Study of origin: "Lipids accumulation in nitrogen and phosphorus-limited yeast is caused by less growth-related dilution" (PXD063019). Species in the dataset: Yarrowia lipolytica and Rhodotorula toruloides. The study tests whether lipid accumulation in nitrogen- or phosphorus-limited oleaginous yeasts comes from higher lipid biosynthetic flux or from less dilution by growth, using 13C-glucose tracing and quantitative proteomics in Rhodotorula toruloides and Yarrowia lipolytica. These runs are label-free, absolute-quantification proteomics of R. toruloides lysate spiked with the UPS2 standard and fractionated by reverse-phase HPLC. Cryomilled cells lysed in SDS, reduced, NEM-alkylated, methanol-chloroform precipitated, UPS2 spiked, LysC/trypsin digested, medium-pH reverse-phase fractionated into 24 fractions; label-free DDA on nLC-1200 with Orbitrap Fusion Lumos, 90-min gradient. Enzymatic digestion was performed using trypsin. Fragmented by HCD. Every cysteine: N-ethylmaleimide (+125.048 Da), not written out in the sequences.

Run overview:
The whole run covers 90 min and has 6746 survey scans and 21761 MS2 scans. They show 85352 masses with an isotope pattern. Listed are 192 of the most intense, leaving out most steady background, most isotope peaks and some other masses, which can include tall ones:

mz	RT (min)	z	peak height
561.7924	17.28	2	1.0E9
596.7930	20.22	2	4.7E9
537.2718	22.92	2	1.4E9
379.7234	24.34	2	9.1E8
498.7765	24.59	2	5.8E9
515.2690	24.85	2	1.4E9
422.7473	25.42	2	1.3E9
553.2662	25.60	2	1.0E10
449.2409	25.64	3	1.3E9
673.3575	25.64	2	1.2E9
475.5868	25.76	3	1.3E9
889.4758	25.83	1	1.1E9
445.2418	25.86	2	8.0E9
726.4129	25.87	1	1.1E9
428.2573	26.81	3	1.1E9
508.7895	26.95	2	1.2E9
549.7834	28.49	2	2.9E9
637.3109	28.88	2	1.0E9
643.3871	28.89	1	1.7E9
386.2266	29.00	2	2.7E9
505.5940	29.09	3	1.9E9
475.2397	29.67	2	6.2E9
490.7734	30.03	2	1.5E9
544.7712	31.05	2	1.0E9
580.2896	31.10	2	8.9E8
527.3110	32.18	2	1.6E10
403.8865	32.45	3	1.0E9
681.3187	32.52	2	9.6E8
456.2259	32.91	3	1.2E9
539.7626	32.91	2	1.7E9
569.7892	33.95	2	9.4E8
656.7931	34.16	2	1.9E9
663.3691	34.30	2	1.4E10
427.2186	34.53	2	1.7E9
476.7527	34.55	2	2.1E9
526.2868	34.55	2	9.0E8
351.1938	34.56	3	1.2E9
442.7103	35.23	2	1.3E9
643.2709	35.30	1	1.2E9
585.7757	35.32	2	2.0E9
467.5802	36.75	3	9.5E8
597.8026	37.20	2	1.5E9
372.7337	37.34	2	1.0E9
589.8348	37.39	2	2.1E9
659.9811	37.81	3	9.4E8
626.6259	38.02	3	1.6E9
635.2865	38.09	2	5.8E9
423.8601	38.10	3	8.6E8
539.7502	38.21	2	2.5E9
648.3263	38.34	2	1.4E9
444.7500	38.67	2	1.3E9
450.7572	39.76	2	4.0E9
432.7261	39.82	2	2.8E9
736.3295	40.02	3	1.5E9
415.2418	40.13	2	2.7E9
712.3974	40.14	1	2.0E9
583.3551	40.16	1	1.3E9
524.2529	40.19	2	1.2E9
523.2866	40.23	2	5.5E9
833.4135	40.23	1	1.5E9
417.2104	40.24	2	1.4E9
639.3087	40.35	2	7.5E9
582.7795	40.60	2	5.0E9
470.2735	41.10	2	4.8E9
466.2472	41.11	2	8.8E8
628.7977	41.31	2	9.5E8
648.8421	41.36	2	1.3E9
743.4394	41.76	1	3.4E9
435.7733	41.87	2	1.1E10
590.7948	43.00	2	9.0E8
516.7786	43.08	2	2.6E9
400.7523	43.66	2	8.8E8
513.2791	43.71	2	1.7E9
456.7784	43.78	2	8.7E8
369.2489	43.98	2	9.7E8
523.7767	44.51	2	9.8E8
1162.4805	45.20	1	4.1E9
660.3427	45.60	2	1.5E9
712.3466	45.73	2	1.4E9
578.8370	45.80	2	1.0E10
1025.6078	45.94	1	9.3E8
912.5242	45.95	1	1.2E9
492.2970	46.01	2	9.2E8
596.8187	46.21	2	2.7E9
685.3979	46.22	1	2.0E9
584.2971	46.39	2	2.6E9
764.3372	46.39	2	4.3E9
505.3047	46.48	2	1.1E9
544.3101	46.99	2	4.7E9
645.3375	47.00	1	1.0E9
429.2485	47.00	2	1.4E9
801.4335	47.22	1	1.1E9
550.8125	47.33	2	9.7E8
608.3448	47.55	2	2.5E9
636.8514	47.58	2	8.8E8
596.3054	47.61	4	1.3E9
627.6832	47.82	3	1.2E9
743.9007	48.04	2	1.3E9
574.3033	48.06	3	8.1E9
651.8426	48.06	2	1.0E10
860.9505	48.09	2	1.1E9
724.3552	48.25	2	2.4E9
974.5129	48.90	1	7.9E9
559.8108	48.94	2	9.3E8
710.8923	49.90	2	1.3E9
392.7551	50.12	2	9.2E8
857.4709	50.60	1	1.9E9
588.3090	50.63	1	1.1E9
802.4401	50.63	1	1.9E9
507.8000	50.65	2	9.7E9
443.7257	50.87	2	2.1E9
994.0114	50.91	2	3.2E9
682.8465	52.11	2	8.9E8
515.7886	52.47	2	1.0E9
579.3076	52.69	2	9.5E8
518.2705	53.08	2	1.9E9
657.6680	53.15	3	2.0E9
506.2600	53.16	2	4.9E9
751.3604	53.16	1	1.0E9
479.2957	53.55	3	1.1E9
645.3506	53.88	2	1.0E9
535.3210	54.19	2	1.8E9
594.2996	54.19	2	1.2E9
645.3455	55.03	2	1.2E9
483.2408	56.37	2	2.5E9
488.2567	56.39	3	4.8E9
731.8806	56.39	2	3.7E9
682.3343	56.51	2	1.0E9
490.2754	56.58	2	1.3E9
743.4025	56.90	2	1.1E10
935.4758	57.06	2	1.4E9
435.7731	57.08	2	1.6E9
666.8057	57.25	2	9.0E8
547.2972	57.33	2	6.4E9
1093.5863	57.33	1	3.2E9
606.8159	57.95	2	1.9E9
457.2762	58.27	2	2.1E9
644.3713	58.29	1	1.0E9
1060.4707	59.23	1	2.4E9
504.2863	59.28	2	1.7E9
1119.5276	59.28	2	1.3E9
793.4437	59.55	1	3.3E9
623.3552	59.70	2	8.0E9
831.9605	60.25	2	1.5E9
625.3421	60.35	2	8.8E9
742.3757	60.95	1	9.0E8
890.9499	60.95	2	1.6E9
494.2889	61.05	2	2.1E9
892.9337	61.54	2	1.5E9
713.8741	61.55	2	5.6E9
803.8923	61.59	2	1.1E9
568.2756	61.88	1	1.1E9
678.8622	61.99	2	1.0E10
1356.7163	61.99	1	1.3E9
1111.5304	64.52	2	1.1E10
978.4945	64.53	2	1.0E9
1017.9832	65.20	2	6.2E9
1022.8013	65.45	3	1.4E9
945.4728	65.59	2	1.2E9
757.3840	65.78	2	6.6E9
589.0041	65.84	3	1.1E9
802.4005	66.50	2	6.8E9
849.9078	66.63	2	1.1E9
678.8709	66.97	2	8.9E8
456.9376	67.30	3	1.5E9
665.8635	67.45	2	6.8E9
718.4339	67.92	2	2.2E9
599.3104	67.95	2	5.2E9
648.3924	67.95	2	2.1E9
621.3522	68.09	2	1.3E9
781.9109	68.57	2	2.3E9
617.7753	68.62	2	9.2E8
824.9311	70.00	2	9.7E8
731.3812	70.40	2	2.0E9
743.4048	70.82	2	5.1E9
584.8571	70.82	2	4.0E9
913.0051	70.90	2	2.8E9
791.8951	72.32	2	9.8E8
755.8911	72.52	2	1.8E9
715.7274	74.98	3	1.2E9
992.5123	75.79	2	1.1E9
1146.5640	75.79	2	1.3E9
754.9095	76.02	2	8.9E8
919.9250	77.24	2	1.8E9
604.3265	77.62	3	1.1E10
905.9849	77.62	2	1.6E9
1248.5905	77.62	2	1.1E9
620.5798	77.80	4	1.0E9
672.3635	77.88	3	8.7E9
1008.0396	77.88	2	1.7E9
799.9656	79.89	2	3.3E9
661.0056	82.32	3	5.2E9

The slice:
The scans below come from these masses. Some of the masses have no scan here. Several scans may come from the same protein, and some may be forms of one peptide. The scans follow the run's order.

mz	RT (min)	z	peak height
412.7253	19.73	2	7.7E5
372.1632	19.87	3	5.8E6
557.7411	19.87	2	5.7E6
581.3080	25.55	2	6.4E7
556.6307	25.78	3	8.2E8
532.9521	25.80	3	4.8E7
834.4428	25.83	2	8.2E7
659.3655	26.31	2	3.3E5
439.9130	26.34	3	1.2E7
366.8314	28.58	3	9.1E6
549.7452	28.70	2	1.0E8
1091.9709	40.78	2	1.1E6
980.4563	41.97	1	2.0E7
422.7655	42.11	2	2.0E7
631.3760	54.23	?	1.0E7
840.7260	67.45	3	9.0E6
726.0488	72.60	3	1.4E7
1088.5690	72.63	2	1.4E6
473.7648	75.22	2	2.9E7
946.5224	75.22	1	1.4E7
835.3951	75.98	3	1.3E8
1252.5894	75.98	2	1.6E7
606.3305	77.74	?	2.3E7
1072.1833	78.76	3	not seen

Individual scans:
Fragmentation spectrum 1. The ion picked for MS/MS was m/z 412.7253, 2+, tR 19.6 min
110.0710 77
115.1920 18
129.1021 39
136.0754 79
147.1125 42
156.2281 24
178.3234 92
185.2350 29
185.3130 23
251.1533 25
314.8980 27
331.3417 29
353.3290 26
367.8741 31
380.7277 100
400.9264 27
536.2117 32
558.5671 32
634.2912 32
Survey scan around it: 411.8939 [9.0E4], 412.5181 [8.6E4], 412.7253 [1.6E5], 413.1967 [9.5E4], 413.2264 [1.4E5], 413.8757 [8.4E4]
Likeliest peptide: unassigned

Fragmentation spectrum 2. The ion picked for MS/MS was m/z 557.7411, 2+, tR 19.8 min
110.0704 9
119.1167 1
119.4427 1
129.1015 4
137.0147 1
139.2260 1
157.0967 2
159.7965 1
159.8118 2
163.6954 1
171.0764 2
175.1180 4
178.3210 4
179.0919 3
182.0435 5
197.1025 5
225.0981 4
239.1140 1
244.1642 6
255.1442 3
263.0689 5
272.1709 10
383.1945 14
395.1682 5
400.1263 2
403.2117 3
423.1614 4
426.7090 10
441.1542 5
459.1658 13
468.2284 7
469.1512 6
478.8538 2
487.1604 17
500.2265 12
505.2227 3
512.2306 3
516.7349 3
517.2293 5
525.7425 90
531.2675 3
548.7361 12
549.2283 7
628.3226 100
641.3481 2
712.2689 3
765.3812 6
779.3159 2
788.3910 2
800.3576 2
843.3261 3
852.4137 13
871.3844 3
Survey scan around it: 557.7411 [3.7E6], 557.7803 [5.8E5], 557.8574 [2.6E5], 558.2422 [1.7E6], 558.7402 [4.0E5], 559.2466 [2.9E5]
Likeliest peptide: DM[+15.9949]SHPQMPR (confidence 99%)
From: T-complex protein 1 subunit epsilon (FGENESH: predicted gene_17.4, A0A0K3CS15)
Fragment assignments:
175.1180,y1
272.1709,y2
403.2117,y3
531.2675,y4
628.3226,y5
765.3812,y6
383.1945,y6++
852.4137,y7
426.7090,y7++
500.2265,y8++
263.0689,b2
487.1604,b4
712.2689,b6
255.1442,y2-NH3
468.2284,y8-CH4SO++
423.1614,b4-CH4SO
469.1512,b4-H2O
779.3159,b7-CH4SO
459.1658,a4
525.7425,precursor-CH4SO++
548.7361,precursor-H2O++
549.2283,precursor-NH3++
197.1025,internal SH-CO
225.0981,internal SH
110.0704,imm H

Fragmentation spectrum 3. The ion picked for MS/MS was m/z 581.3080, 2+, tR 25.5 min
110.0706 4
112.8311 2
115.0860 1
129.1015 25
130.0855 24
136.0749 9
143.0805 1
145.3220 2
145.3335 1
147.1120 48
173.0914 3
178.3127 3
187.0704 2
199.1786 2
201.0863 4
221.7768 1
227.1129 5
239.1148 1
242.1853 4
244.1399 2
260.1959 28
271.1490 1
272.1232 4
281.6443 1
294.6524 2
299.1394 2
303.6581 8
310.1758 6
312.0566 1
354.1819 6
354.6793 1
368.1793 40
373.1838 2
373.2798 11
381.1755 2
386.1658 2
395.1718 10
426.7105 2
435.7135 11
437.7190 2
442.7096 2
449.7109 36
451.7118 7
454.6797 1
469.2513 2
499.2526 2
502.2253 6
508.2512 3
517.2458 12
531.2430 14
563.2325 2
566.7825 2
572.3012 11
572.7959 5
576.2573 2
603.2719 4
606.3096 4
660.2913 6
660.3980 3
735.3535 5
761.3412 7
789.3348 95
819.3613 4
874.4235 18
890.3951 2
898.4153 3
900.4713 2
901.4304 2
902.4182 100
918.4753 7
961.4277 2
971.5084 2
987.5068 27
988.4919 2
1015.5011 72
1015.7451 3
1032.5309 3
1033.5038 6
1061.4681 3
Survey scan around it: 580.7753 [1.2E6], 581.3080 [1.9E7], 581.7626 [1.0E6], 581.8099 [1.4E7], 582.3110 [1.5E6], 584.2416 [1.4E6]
Likeliest peptide: SREETGELLK (confidence 99%)
From: T-complex protein 1 subunit epsilon (FGENESH: predicted gene_17.4, A0A0K3CS15)
Fragment assignments:
147.1120,y1
260.1959,y2
373.2798,y3
660.3980,y6
918.4753,y8
244.1399,b2
373.1838,b3
502.2253,b4
603.2719,b5
660.2913,b6
789.3348,b7
395.1718,b7++
902.4182,b8
451.7118,b8++
1015.5011,b9
508.2512,b9++
129.1015,y1-H2O
130.0855,y1-NH3
242.1853,y2-H2O
900.4713,y8-H2O
227.1129,b2-NH3
386.1658,b7-H2O++
442.7096,b8-H2O++
499.2526,b9-H2O++
761.3412,a7
874.4235,a8
987.5068,a9
572.3012,precursor-H2O++
572.7959,precursor-NH3++
187.0704,internal GE

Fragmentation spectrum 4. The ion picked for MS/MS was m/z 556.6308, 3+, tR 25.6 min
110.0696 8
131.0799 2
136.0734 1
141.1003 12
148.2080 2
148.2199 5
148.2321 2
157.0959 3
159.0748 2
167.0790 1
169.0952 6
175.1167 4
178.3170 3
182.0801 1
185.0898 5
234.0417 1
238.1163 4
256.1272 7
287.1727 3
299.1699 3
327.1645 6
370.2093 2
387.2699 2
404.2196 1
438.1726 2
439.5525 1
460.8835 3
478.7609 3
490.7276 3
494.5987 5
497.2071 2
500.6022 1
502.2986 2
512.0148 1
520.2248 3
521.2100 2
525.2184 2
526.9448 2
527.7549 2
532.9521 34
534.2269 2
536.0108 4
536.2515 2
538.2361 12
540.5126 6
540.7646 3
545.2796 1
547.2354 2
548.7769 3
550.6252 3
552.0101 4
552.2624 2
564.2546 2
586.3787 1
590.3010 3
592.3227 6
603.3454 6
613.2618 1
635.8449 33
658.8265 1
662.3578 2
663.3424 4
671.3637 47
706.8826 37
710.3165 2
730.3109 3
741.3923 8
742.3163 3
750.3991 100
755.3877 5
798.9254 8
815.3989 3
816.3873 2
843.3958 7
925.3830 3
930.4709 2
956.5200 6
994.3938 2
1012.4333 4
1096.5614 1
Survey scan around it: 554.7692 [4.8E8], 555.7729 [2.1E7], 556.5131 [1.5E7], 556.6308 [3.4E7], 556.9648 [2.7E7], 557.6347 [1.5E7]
Likeliest peptide: APSAASARPPVASTSAAR (confidence 99%)
From: BY PROTMAP: gi|647401265|emb|CDR47393.1| RHTO0S14e02982g1_1 [Rhodosporidium toruloides] (FGENESH: predicted gene_2.623, A0A0K3C9P1)
Fragment assignments:
175.1167,y1
404.2196,y4
663.3424,y7
956.5200,y10
478.7609,y10++
592.3227,y12++
635.8449,y13++
671.3637,y14++
706.8826,y15++
750.3991,y16++
500.6022,y16+++
798.9254,y17++
532.9521,y17+++
169.0952,b2
256.1272,b3
327.1645,b4
662.3578,y14-H2O++
741.3923,y16-H2O++
238.1163,b3-H2O
141.1003,a2
299.1699,a4
550.6252,precursor-H2O+++
131.0799,internal SA-CO
157.0959,internal PS-CO
159.0748,internal SA
185.0898,internal PS

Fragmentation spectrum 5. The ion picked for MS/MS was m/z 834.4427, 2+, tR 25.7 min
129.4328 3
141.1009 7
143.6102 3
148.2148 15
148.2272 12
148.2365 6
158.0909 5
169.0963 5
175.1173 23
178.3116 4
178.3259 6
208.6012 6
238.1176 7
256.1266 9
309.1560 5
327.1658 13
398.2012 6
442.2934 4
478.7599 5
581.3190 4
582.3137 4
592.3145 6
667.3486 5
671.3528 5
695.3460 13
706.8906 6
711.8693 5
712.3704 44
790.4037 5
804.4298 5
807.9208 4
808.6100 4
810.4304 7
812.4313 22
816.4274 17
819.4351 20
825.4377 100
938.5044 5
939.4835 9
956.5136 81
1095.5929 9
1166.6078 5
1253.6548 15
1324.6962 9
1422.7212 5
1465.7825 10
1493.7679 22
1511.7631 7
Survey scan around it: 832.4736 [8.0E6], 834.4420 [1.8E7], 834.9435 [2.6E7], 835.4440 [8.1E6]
The same neutral mass as scan 4, in a different charge state and at about the same time. The peaks in common include that scan's b2, b3, b4, y1, y10, y10++, y14++ and y15++.
Likeliest peptide: APSAASARPPVASTSAAR (confidence 99%)
From: BY PROTMAP: gi|647401265|emb|CDR47393.1| RHTO0S14e02982g1_1 [Rhodosporidium toruloides] (FGENESH: predicted gene_2.623, A0A0K3C9P1)
Fragment assignments:
175.1173,y1
956.5136,y10
478.7599,y10++
671.3528,y14++
706.8906,y15++
169.0963,b2
256.1266,b3
327.1658,b4
398.2012,b5
712.3704,b8
582.3137,b13++
1422.7212,b16
711.8693,b16++
1493.7679,b17
158.0909,y1-NH3
938.5044,y10-H2O
939.4835,y10-NH3
1095.5929,y11-NH3
1166.6078,y12-NH3
1253.6548,y13-NH3
1324.6962,y14-NH3
790.4037,y17-NH3++
238.1176,b3-H2O
309.1560,b4-H2O
695.3460,b8-NH3
667.3486,b15-H2O++
141.1009,a2
825.4377,precursor-H2O++

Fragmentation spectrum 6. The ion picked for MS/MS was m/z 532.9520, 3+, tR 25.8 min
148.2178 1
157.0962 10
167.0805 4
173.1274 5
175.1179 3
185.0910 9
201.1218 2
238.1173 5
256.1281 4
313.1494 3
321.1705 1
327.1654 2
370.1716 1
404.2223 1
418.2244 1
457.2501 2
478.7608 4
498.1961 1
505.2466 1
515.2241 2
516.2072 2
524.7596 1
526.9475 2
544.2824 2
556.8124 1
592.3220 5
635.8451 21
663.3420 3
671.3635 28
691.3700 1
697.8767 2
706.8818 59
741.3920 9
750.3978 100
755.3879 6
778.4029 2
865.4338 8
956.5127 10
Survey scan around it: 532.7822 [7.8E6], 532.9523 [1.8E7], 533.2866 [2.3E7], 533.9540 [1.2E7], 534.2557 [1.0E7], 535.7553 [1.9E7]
Against scan 4, this peptide measures about 71.04 Da lighter. The two peak together, so the shorter may have broken off the longer in the ion source. Shared peaks include that scan's y4, y7, y10, y10++, y13++, y14++, y15++ and y16++. Moved by the same mass, divided by the ion's charge: scan 4's b3 to 185.0910 (b2 here), b4 to 256.1281 (b3 here), y12++ to 556.8124 (y11++ here).
Likeliest peptide: PSAASARPPVASTSAAR (confidence 99%)
From: BY PROTMAP: gi|647401265|emb|CDR47393.1| RHTO0S14e02982g1_1 [Rhodosporidium toruloides] (FGENESH: predicted gene_2.623, A0A0K3C9P1)
Fragment assignments:
175.1179,y1
404.2223,y4
663.3420,y7
956.5127,y10
478.7608,y10++
556.8124,y11++
635.8451,y13++
671.3635,y14++
706.8818,y15++
750.3978,y16++
185.0910,b2
256.1281,b3
327.1654,b4
321.1705,b7++
418.2244,b9++
697.8767,y15-H2O++
741.3920,y16-H2O++
167.0805,b2-H2O
238.1173,b3-H2O
157.0962,a2
526.9475,precursor-H2O+++

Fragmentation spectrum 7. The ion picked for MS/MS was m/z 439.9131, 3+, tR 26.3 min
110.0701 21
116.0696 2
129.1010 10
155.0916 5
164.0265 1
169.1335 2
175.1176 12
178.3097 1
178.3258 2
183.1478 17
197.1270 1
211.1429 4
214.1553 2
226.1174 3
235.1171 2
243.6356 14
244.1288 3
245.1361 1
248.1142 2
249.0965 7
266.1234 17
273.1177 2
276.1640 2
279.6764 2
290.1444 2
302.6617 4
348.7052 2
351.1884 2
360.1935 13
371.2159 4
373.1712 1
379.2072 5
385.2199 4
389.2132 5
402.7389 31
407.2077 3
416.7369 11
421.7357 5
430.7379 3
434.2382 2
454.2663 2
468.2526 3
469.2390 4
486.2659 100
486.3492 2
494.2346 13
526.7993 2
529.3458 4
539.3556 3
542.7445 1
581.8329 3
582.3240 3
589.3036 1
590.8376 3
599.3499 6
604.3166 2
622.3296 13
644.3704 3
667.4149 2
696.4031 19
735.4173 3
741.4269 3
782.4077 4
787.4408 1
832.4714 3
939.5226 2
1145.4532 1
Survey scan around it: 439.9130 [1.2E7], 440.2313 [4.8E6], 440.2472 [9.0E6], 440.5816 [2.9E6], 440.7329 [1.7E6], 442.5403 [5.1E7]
Likeliest peptide: HQIDKPIPVDR (confidence 99%)
From: BY PROTMAP: gi|647401265|emb|CDR47393.1| RHTO0S14e02982g1_1 [Rhodosporidium toruloides] (FGENESH: predicted gene_2.623, A0A0K3C9P1)
Fragment assignments:
175.1176,y1
290.1444,y2
389.2132,y3
486.2659,y4
243.6356,y4++
599.3499,y5
696.4031,y6
348.7052,y6++
939.5226,y8
590.8376,y10++
266.1234,b2
379.2072,b3
494.2346,b4
622.3296,b5
360.1935,b6++
832.4714,b7
416.7369,b7++
273.1177,y2-NH3
468.2526,y4-H2O
469.2390,y4-NH3
582.3240,y5-NH3
581.8329,y10-H2O++
248.1142,b2-H2O
249.0965,b2-NH3
604.3166,b5-H2O
302.6617,b5-H2O++
351.1884,b6-H2O++
434.2382,precursor-NH3+++
169.1335,internal PV-CO
183.1478,internal PI-CO
197.1270,internal PV
211.1429,internal PI
244.1288,internal DK
454.2663,internal IDKP
110.0701,imm H

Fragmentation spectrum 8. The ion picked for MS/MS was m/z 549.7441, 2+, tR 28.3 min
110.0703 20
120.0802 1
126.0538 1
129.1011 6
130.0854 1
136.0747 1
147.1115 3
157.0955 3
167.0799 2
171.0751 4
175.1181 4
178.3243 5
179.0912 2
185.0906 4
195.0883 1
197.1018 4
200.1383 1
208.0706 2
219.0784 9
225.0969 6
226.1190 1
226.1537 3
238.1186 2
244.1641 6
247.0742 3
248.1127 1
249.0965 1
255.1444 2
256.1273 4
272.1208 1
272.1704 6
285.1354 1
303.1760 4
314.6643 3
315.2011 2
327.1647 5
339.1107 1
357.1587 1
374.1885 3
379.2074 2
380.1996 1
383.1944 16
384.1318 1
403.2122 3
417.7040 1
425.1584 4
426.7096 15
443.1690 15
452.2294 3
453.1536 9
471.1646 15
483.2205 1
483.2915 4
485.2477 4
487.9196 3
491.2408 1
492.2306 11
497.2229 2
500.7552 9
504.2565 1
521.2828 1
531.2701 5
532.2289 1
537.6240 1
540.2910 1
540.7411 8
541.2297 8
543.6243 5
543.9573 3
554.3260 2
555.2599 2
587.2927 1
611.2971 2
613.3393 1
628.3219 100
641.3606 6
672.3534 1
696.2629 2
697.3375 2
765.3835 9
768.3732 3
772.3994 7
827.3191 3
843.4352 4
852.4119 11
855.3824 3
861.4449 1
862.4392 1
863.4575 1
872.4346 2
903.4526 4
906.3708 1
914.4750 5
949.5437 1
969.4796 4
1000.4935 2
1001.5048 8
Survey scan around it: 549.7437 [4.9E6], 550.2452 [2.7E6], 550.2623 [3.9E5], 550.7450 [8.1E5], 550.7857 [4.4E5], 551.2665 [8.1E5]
Relative to scan 2, the neutral mass is about 15.99 Da lighter. Recurring here: that scan's y2, y3, y4, y5, y6, y6++, y7 and y7++. Moved by the same mass, divided by the ion's charge: scan 2's b2 to 247.0742, b4 to 471.1646, y8++ to 492.2306.
Likeliest peptide: DMSHPQMPR (confidence 99%)
From: T-complex protein 1 subunit epsilon (FGENESH: predicted gene_17.4, A0A0K3CS15)
Fragment assignments:
175.1181,y1
272.1704,y2
403.2122,y3
531.2701,y4
628.3219,y5
314.6643,y5++
765.3835,y6
383.1944,y6++
852.4119,y7
426.7096,y7++
492.2306,y8++
247.0742,b2
471.1646,b4
827.3191,b7
255.1444,y2-NH3
611.2971,y5-NH3
417.7040,y7-H2O++
483.2205,y8-H2O++
453.1536,b4-H2O
219.0784,a2
443.1690,a4
540.7411,precursor-H2O++
541.2297,precursor-NH3++
197.1018,internal SH-CO
225.0969,internal SH
226.1190,internal PQ
357.1587,internal PQM
110.0703,imm H
Likely also present: PSAAMSAPAAPK [z=2] - y1 147.1115, b2 185.0906, y2 244.1641, b3 256.1273, y3 315.2011, b4 327.1647, y5 483.2915, y6 554.3260, y7 641.3606, y8 772.3994, y9 843.4352, y10 914.4750, y11 1001.5048

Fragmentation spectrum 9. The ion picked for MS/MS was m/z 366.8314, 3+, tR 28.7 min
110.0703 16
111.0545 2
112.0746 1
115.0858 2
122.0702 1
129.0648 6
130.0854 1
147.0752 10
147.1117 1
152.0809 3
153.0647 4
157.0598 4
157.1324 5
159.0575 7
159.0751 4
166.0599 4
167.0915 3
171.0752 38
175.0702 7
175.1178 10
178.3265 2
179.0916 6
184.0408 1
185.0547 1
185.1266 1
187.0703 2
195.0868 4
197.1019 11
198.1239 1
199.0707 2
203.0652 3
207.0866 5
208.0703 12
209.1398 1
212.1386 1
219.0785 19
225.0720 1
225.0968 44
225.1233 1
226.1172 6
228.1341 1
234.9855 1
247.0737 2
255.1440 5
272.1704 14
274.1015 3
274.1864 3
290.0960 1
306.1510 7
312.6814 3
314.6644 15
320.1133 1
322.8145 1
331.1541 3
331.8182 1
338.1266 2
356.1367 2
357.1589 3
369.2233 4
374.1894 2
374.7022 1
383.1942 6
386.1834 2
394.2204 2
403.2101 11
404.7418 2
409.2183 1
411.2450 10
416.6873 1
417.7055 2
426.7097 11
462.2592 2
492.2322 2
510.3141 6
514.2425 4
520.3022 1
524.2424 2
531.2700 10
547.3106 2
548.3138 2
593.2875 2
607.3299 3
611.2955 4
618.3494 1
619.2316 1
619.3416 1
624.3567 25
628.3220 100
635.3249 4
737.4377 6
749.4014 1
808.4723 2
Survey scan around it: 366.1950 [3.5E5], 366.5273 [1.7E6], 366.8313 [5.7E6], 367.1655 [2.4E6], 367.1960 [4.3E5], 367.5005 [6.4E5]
Same neutral mass as scan 8, in a different charge state and at about the same time. Shared peaks include that scan's y2, y3, y4, y5, y5++, y6++, y7++ and y8++.
Likeliest peptide: DMSHPQMPR (confidence 99%)
From: T-complex protein 1 subunit epsilon (FGENESH: predicted gene_17.4, A0A0K3CS15)
Fragment assignments:
175.1178,y1
272.1704,y2
403.2101,y3
531.2700,y4
628.3220,y5
314.6644,y5++
383.1942,y6++
426.7097,y7++
492.2322,y8++
247.0737,b2
255.1440,y2-NH3
386.1834,y3-NH3
514.2425,y4-NH3
611.2955,y5-NH3
306.1510,y5-NH3++
417.7055,y7-H2O++
219.0785,a2
197.1019,internal SH-CO
198.1239,internal PQ-CO
207.0866,internal SH-H2O
225.0968,internal SH
226.1172,internal PQ
338.1266,internal MSH-H2O
356.1367,internal MSH
357.1589,internal PQM
110.0703,imm H
Likely also present: SSDAINVHVR [z=3] - b2 175.0702, y2 274.1864, b3 290.0960, y3 411.2450, y4 510.3141, y5 624.3567, y6 737.4377, y7 808.4723

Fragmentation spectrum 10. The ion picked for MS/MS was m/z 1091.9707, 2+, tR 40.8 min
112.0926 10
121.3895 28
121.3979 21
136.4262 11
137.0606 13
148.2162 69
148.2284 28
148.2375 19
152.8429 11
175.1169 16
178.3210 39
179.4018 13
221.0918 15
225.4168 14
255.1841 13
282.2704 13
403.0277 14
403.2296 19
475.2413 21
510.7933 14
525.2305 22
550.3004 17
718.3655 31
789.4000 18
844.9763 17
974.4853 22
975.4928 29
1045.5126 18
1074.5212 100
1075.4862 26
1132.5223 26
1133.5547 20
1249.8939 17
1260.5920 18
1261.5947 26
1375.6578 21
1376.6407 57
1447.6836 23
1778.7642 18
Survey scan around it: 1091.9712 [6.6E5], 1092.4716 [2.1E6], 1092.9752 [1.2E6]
Likeliest peptide: GYGQSEDAN[+0.9840]GASAGQAGSVGGWR (confidence 85%); or GYGQ[+0.9840]SEDANGASAGQAGSVGGWR (confidence 5%)
From: BY PROTMAP: gi|342321288|gb|EGU13222.1| zinc metalloprotease [Rhodotorula glutinis ATCC 204091] (FGENESH: predicted gene_9.365, A0A0K3CJR0)
Fragment assignments (top candidate):
175.1169,y1
475.2413,y4
718.3655,y7
789.4000,y8
974.4853,y10
1045.5126,y11
1260.5920,y14
1375.6578,y15
221.0918,b2
1261.5947,y14 M+1

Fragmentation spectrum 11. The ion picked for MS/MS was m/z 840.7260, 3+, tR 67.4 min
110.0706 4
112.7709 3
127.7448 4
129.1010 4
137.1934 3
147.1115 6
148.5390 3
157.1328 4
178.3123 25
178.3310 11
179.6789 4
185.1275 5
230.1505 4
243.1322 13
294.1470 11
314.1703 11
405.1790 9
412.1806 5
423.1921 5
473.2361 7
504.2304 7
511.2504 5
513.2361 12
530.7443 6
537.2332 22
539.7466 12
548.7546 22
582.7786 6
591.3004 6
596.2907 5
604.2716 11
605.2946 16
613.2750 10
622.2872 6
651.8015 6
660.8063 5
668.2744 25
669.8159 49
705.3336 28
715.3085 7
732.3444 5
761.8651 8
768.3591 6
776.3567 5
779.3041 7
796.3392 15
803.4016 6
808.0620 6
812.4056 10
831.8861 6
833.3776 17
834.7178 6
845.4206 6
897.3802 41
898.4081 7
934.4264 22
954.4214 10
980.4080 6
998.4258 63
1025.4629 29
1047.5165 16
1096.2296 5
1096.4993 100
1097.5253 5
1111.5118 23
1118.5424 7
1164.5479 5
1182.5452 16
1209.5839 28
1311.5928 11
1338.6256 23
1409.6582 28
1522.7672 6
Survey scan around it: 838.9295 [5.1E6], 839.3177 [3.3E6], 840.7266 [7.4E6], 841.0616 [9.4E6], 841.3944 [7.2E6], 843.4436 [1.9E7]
Likeliest peptide: SSSAAGAHVDAAALEALTTQMNEM[+15.9949]K (confidence 99%)
From: BY PROTMAP: gi|647401265|emb|CDR47393.1| RHTO0S14e02982g1_1 [Rhodosporidium toruloides] (FGENESH: predicted gene_2.623, A0A0K3C9P1)
Fragment assignments:
147.1115,y1
294.1470,y2
423.1921,y3
537.2332,y4
668.2744,y5
796.3392,y6
897.3802,y7
998.4258,y8
1111.5118,y9
1182.5452,y10
1311.5928,y11
768.3591,b9
954.4214,b11
1025.4629,b12
513.2361,b12++
1096.4993,b13
548.7546,b13++
1209.5839,b14
605.2946,b14++
1338.6256,b15
669.8159,b15++
1409.6582,b16
705.3336,b16++
1522.7672,b17
812.4056,b18++
129.1010,y1-H2O
230.1505,y2-CH4SO
405.1790,y3-H2O
473.2361,y4-CH4SO
604.2716,y5-CH4SO
779.3041,y6-NH3
833.3776,y7-CH4SO
934.4264,y8-CH4SO
980.4080,y8-H2O
1047.5165,y9-CH4SO
1118.5424,y10-CH4SO
1164.5479,y10-H2O
582.7786,y10-H2O++
504.2304,b12-H2O++
539.7466,b13-H2O++
596.2907,b14-H2O++
660.8063,b15-H2O++
803.4016,b18-H2O++
834.7178,precursor-H2O+++
157.1328,internal AL-CO
185.1275,internal AL
243.1322,internal LE
314.1703,internal ALE
110.0706,imm H

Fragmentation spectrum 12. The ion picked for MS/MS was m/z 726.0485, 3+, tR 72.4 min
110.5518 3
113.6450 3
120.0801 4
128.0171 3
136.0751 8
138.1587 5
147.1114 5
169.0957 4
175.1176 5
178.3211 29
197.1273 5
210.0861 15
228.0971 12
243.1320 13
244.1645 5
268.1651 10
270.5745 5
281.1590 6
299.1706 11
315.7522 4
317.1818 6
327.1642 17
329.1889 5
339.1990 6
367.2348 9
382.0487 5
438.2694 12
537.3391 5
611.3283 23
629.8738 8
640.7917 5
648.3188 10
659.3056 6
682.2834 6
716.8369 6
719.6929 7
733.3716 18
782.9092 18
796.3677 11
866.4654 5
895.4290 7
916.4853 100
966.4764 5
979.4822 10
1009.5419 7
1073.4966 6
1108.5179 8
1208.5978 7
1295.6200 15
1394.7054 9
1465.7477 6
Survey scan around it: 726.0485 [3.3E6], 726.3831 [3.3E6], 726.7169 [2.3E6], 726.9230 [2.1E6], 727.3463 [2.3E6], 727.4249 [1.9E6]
Likeliest peptide: GTSVPAVVAVTDLAVHGDGTPGR (confidence 99%)
From: BY PROTMAP: gi|342321297|gb|EGU13231.1| putative Transporter [Rhodotorula glutinis ATCC 204091] (FGENESH: predicted gene_9.355, A0A0K3CJN8)
Fragment assignments:
175.1176,y1
329.1889,y3
659.3056,y7
796.3677,y8
895.4290,y9
966.4764,y10
1295.6200,y13
648.3188,y13++
1394.7054,y14
1465.7477,y15
733.3716,y15++
782.9092,y16++
916.4853,y19++
1009.5419,y21++
228.0971,b3-H2O
327.1642,b4-H2O
169.0957,internal PA
197.1273,internal VP
268.1651,internal VPA
367.2348,internal VPAV
438.2694,internal PAVVA
537.3391,internal PAVVAV

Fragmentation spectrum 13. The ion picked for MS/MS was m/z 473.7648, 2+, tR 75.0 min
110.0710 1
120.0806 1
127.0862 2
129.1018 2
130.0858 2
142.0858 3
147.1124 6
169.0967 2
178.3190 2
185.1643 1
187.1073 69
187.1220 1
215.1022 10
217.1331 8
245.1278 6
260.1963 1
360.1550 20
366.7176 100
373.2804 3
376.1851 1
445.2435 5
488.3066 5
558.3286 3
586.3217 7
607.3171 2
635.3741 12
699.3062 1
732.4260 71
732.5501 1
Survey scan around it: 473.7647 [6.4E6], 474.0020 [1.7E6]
Likeliest peptide: DVPFDLIK (confidence 99%)
From: T-complex protein 1 subunit epsilon (FGENESH: predicted gene_17.4, A0A0K3CS15)
Fragment assignments:
147.1124,y1
260.1963,y2
373.2804,y3
488.3066,y4
635.3741,y5
732.4260,y6
366.7176,y6++
215.1022,b2
129.1018,y1-H2O
130.0858,y1-NH3
187.1073,a2
217.1331,internal PF-CO
245.1278,internal PF
360.1550,internal PFD
376.1851,internal FDL
586.3217,internal PFDLI
120.0806,imm F

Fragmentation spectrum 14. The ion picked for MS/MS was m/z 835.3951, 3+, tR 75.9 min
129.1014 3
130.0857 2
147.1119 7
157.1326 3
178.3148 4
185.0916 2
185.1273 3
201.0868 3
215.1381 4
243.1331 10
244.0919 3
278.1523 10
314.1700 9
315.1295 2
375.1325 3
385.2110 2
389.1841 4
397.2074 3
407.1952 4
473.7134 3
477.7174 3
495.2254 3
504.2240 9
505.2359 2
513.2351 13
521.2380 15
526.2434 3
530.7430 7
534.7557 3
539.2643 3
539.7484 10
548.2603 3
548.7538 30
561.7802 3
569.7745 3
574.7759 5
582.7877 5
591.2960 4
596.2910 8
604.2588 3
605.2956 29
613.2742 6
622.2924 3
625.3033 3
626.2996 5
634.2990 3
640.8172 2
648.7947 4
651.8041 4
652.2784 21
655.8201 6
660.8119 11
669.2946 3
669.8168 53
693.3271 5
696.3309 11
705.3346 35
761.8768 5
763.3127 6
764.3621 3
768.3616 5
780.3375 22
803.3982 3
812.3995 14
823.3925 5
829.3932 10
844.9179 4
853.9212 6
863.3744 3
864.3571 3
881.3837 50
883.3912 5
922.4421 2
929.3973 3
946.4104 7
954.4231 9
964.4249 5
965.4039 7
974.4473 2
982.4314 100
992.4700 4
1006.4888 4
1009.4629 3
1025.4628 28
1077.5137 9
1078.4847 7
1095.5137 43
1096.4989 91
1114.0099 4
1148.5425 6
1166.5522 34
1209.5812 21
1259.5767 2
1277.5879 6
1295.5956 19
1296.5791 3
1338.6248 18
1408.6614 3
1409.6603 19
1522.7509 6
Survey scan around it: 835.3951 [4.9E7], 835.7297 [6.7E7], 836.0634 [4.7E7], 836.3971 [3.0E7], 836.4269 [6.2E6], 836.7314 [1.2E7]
Compared with scan 11, the neutral mass is about 15.99 Da lighter. The peaks in common include scan 11's b14++, b15, b15++, b16, b16++, b17, b18++ and y1. Moved by the same mass: scan 11's y2 to 278.1523, y3 to 407.1952, y4 to 521.2380, y5 to 652.2784, y6 to 780.3375.
Likeliest peptide: SSSAAGAHVDAAALEALTTQMNEMK (confidence 99%)
From: BY PROTMAP: gi|647401265|emb|CDR47393.1| RHTO0S14e02982g1_1 [Rhodosporidium toruloides] (FGENESH: predicted gene_2.623, A0A0K3C9P1)
Fragment assignments:
147.1119,y1
278.1523,y2
407.1952,y3
521.2380,y4
652.2784,y5
780.3375,y6
881.3837,y7
982.4314,y8
1095.5137,y9
548.2603,y9++
1166.5522,y10
1295.5956,y11
669.2946,b8
768.3616,b9
883.3912,b10
954.4231,b11
477.7174,b11++
1025.4628,b12
513.2351,b12++
1096.4989,b13
548.7538,b13++
1209.5812,b14
605.2956,b14++
1338.6248,b15
669.8168,b15++
1409.6603,b16
705.3346,b16++
1522.7509,b17
761.8768,b17++
812.3995,b18++
992.4700,b21++
1114.0099,b23++
129.1014,y1-H2O
130.0857,y1-NH3
389.1841,y3-H2O
763.3127,y6-NH3
863.3744,y7-H2O
864.3571,y7-NH3
964.4249,y8-H2O
965.4039,y8-NH3
1077.5137,y9-H2O
1148.5425,y10-H2O
574.7759,y10-H2O++
1277.5879,y11-H2O
244.0919,b3-H2O
315.1295,b4-H2O
1078.4847,b13-H2O
539.7484,b13-H2O++
596.2910,b14-H2O++
660.8119,b15-H2O++
696.3309,b16-H2O++
803.3982,b18-H2O++
853.9212,b19-H2O++
829.3932,precursor-H2O+++
157.1326,internal AL-CO
185.1273,internal AL
201.0868,internal EA
215.1381,internal LT
243.1331,internal LE
314.1700,internal ALE
375.1325,internal MNE

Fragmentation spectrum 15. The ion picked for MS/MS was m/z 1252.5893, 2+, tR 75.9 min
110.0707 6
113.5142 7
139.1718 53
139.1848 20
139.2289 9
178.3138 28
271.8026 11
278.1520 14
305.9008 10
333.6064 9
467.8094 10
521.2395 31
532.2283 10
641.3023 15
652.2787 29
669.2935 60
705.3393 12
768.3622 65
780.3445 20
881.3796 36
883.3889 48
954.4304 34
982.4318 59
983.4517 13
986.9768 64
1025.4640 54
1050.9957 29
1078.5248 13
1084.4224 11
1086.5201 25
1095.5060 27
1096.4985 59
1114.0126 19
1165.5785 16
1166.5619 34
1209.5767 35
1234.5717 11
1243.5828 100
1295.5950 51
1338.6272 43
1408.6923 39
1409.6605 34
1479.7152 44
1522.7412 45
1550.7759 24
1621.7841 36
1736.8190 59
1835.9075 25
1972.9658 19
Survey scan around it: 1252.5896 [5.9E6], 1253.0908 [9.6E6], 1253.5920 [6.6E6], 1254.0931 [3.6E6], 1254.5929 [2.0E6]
The same neutral mass as scan 14, in a different charge state and at about the same time. Recurring here: scan 14's y4, y5, y6, y7, y8, y9, y10 and y11.
Likeliest peptide: SSSAAGAHVDAAALEALTTQMNEMK (confidence 99%)
From: BY PROTMAP: gi|647401265|emb|CDR47393.1| RHTO0S14e02982g1_1 [Rhodosporidium toruloides] (FGENESH: predicted gene_2.623, A0A0K3C9P1)
Fragment assignments:
278.1520,y2
521.2395,y4
652.2787,y5
780.3445,y6
881.3796,y7
982.4318,y8
1095.5060,y9
1166.5619,y10
1295.5950,y11
1408.6923,y12
1479.7152,y13
1550.7759,y14
1621.7841,y15
1736.8190,y16
1835.9075,y17
1972.9658,y18
986.9768,y18++
1050.9957,y20++
1086.5201,y21++
1165.5785,y23++
532.2283,b7
669.2935,b8
768.3622,b9
883.3889,b10
954.4304,b11
1025.4640,b12
1096.4985,b13
1209.5767,b14
1338.6272,b15
1409.6605,b16
705.3393,b16++
1522.7412,b17
1114.0126,b23++
983.4517,b21-H2O++
641.3023,a8
1243.5828,precursor-H2O++
110.0707,imm H

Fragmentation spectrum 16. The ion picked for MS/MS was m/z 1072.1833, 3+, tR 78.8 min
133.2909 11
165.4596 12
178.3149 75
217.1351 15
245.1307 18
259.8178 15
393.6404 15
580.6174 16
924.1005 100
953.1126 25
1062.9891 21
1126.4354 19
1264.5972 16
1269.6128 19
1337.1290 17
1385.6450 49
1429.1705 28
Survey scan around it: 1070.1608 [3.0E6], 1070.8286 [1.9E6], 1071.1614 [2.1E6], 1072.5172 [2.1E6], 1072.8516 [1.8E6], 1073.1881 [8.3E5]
Likeliest peptide: IMISPDGDITVTNDGATIMGQMQVEHEIAK (confidence 60%); or another sequence or form (confidence 40%)
From: T-complex protein 1 subunit epsilon (FGENESH: predicted gene_17.4, A0A0K3CS15), if the peptide is right
Fragment assignments:
1269.6128,y11
1337.1290,y25++
1385.6450,y26++
1429.1705,y27++
953.1126,y27+++
245.1307,b2
217.1351,a2

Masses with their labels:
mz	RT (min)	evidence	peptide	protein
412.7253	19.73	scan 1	not assigned	-
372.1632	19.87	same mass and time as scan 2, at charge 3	DM[+15.9949]SHPQMPR	T-complex protein 1 subunit epsilon (A0A0K3CS15)
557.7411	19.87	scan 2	DM[+15.9949]SHPQMPR	T-complex protein 1 subunit epsilon (A0A0K3CS15)
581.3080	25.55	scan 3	SREETGELLK	T-complex protein 1 subunit epsilon (A0A0K3CS15)
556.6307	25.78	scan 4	APSAASARPPVASTSAAR	BY PROTMAP: gi|647401265|emb|CDR47393.1| RHTO0S14e02982g1_1 [Rhodosporidium toruloides] (A0A0K3C9P1)
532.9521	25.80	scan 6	PSAASARPPVASTSAAR	BY PROTMAP: gi|647401265|emb|CDR47393.1| RHTO0S14e02982g1_1 [Rhodosporidium toruloides] (A0A0K3C9P1)
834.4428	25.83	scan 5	APSAASARPPVASTSAAR	BY PROTMAP: gi|647401265|emb|CDR47393.1| RHTO0S14e02982g1_1 [Rhodosporidium toruloides] (A0A0K3C9P1)
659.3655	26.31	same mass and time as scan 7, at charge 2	HQIDKPIPVDR	BY PROTMAP: gi|647401265|emb|CDR47393.1| RHTO0S14e02982g1_1 [Rhodosporidium toruloides] (A0A0K3C9P1)
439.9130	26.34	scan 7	HQIDKPIPVDR	BY PROTMAP: gi|647401265|emb|CDR47393.1| RHTO0S14e02982g1_1 [Rhodosporidium toruloides] (A0A0K3C9P1)
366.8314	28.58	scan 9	DMSHPQMPR	T-complex protein 1 subunit epsilon (A0A0K3CS15)
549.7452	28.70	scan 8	DMSHPQMPR	T-complex protein 1 subunit epsilon (A0A0K3CS15)
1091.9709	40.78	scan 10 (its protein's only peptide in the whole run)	GYGQSEDAN[+0.9840]GASAGQAGSVGGWR	BY PROTMAP: gi|342321288|gb|EGU13222.1| zinc metalloprotease [Rhodotorula glutinis ATCC 204091] (A0A0K3CJR0) (rests on one peptide)
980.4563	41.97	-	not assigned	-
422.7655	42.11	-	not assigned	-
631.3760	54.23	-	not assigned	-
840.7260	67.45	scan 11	SSSAAGAHVDAAALEALTTQMNEM[+15.9949]K	BY PROTMAP: gi|647401265|emb|CDR47393.1| RHTO0S14e02982g1_1 [Rhodosporidium toruloides] (A0A0K3C9P1)
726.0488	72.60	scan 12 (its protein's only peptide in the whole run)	GTSVPAVVAVTDLAVHGDGTPGR	BY PROTMAP: gi|342321297|gb|EGU13231.1| putative Transporter [Rhodotorula glutinis ATCC 204091] (A0A0K3CJN8) (rests on one peptide)
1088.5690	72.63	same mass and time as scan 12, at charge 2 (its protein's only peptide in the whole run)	GTSVPAVVAVTDLAVHGDGTPGR	BY PROTMAP: gi|342321297|gb|EGU13231.1| putative Transporter [Rhodotorula glutinis ATCC 204091] (A0A0K3CJN8) (rests on one peptide)
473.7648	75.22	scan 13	DVPFDLIK	T-complex protein 1 subunit epsilon (A0A0K3CS15)
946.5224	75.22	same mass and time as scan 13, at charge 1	DVPFDLIK	T-complex protein 1 subunit epsilon (A0A0K3CS15)
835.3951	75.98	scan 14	SSSAAGAHVDAAALEALTTQMNEMK	BY PROTMAP: gi|647401265|emb|CDR47393.1| RHTO0S14e02982g1_1 [Rhodosporidium toruloides] (A0A0K3C9P1)
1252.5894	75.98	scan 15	SSSAAGAHVDAAALEALTTQMNEMK	BY PROTMAP: gi|647401265|emb|CDR47393.1| RHTO0S14e02982g1_1 [Rhodosporidium toruloides] (A0A0K3C9P1)
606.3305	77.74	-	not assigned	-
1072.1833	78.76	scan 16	IMISPDGDITVTNDGATIMGQMQVEHEIAK (uncertain)	T-complex protein 1 subunit epsilon (A0A0K3CS15), if the peptide is right

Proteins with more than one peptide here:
- Scans 2, 3, 8, 9 and 13: 3 peptides of T-complex protein 1 subunit epsilon (FGENESH: predicted gene_17.4, A0A0K3CS15). These scans cover residues 161-170, 206-213 and 236-244 of its 548 residues. Scan 16 may belong here too.
- Scans 4, 5, 6, 7, 11, 14 and 15: 4 peptides of BY PROTMAP: gi|647401265|emb|CDR47393.1| RHTO0S14e02982g1_1 [Rhodosporidium toruloides] (FGENESH: predicted gene_2.623, A0A0K3C9P1). These scans cover residues 82-92, 134-151 and 180-204 of its 287 residues.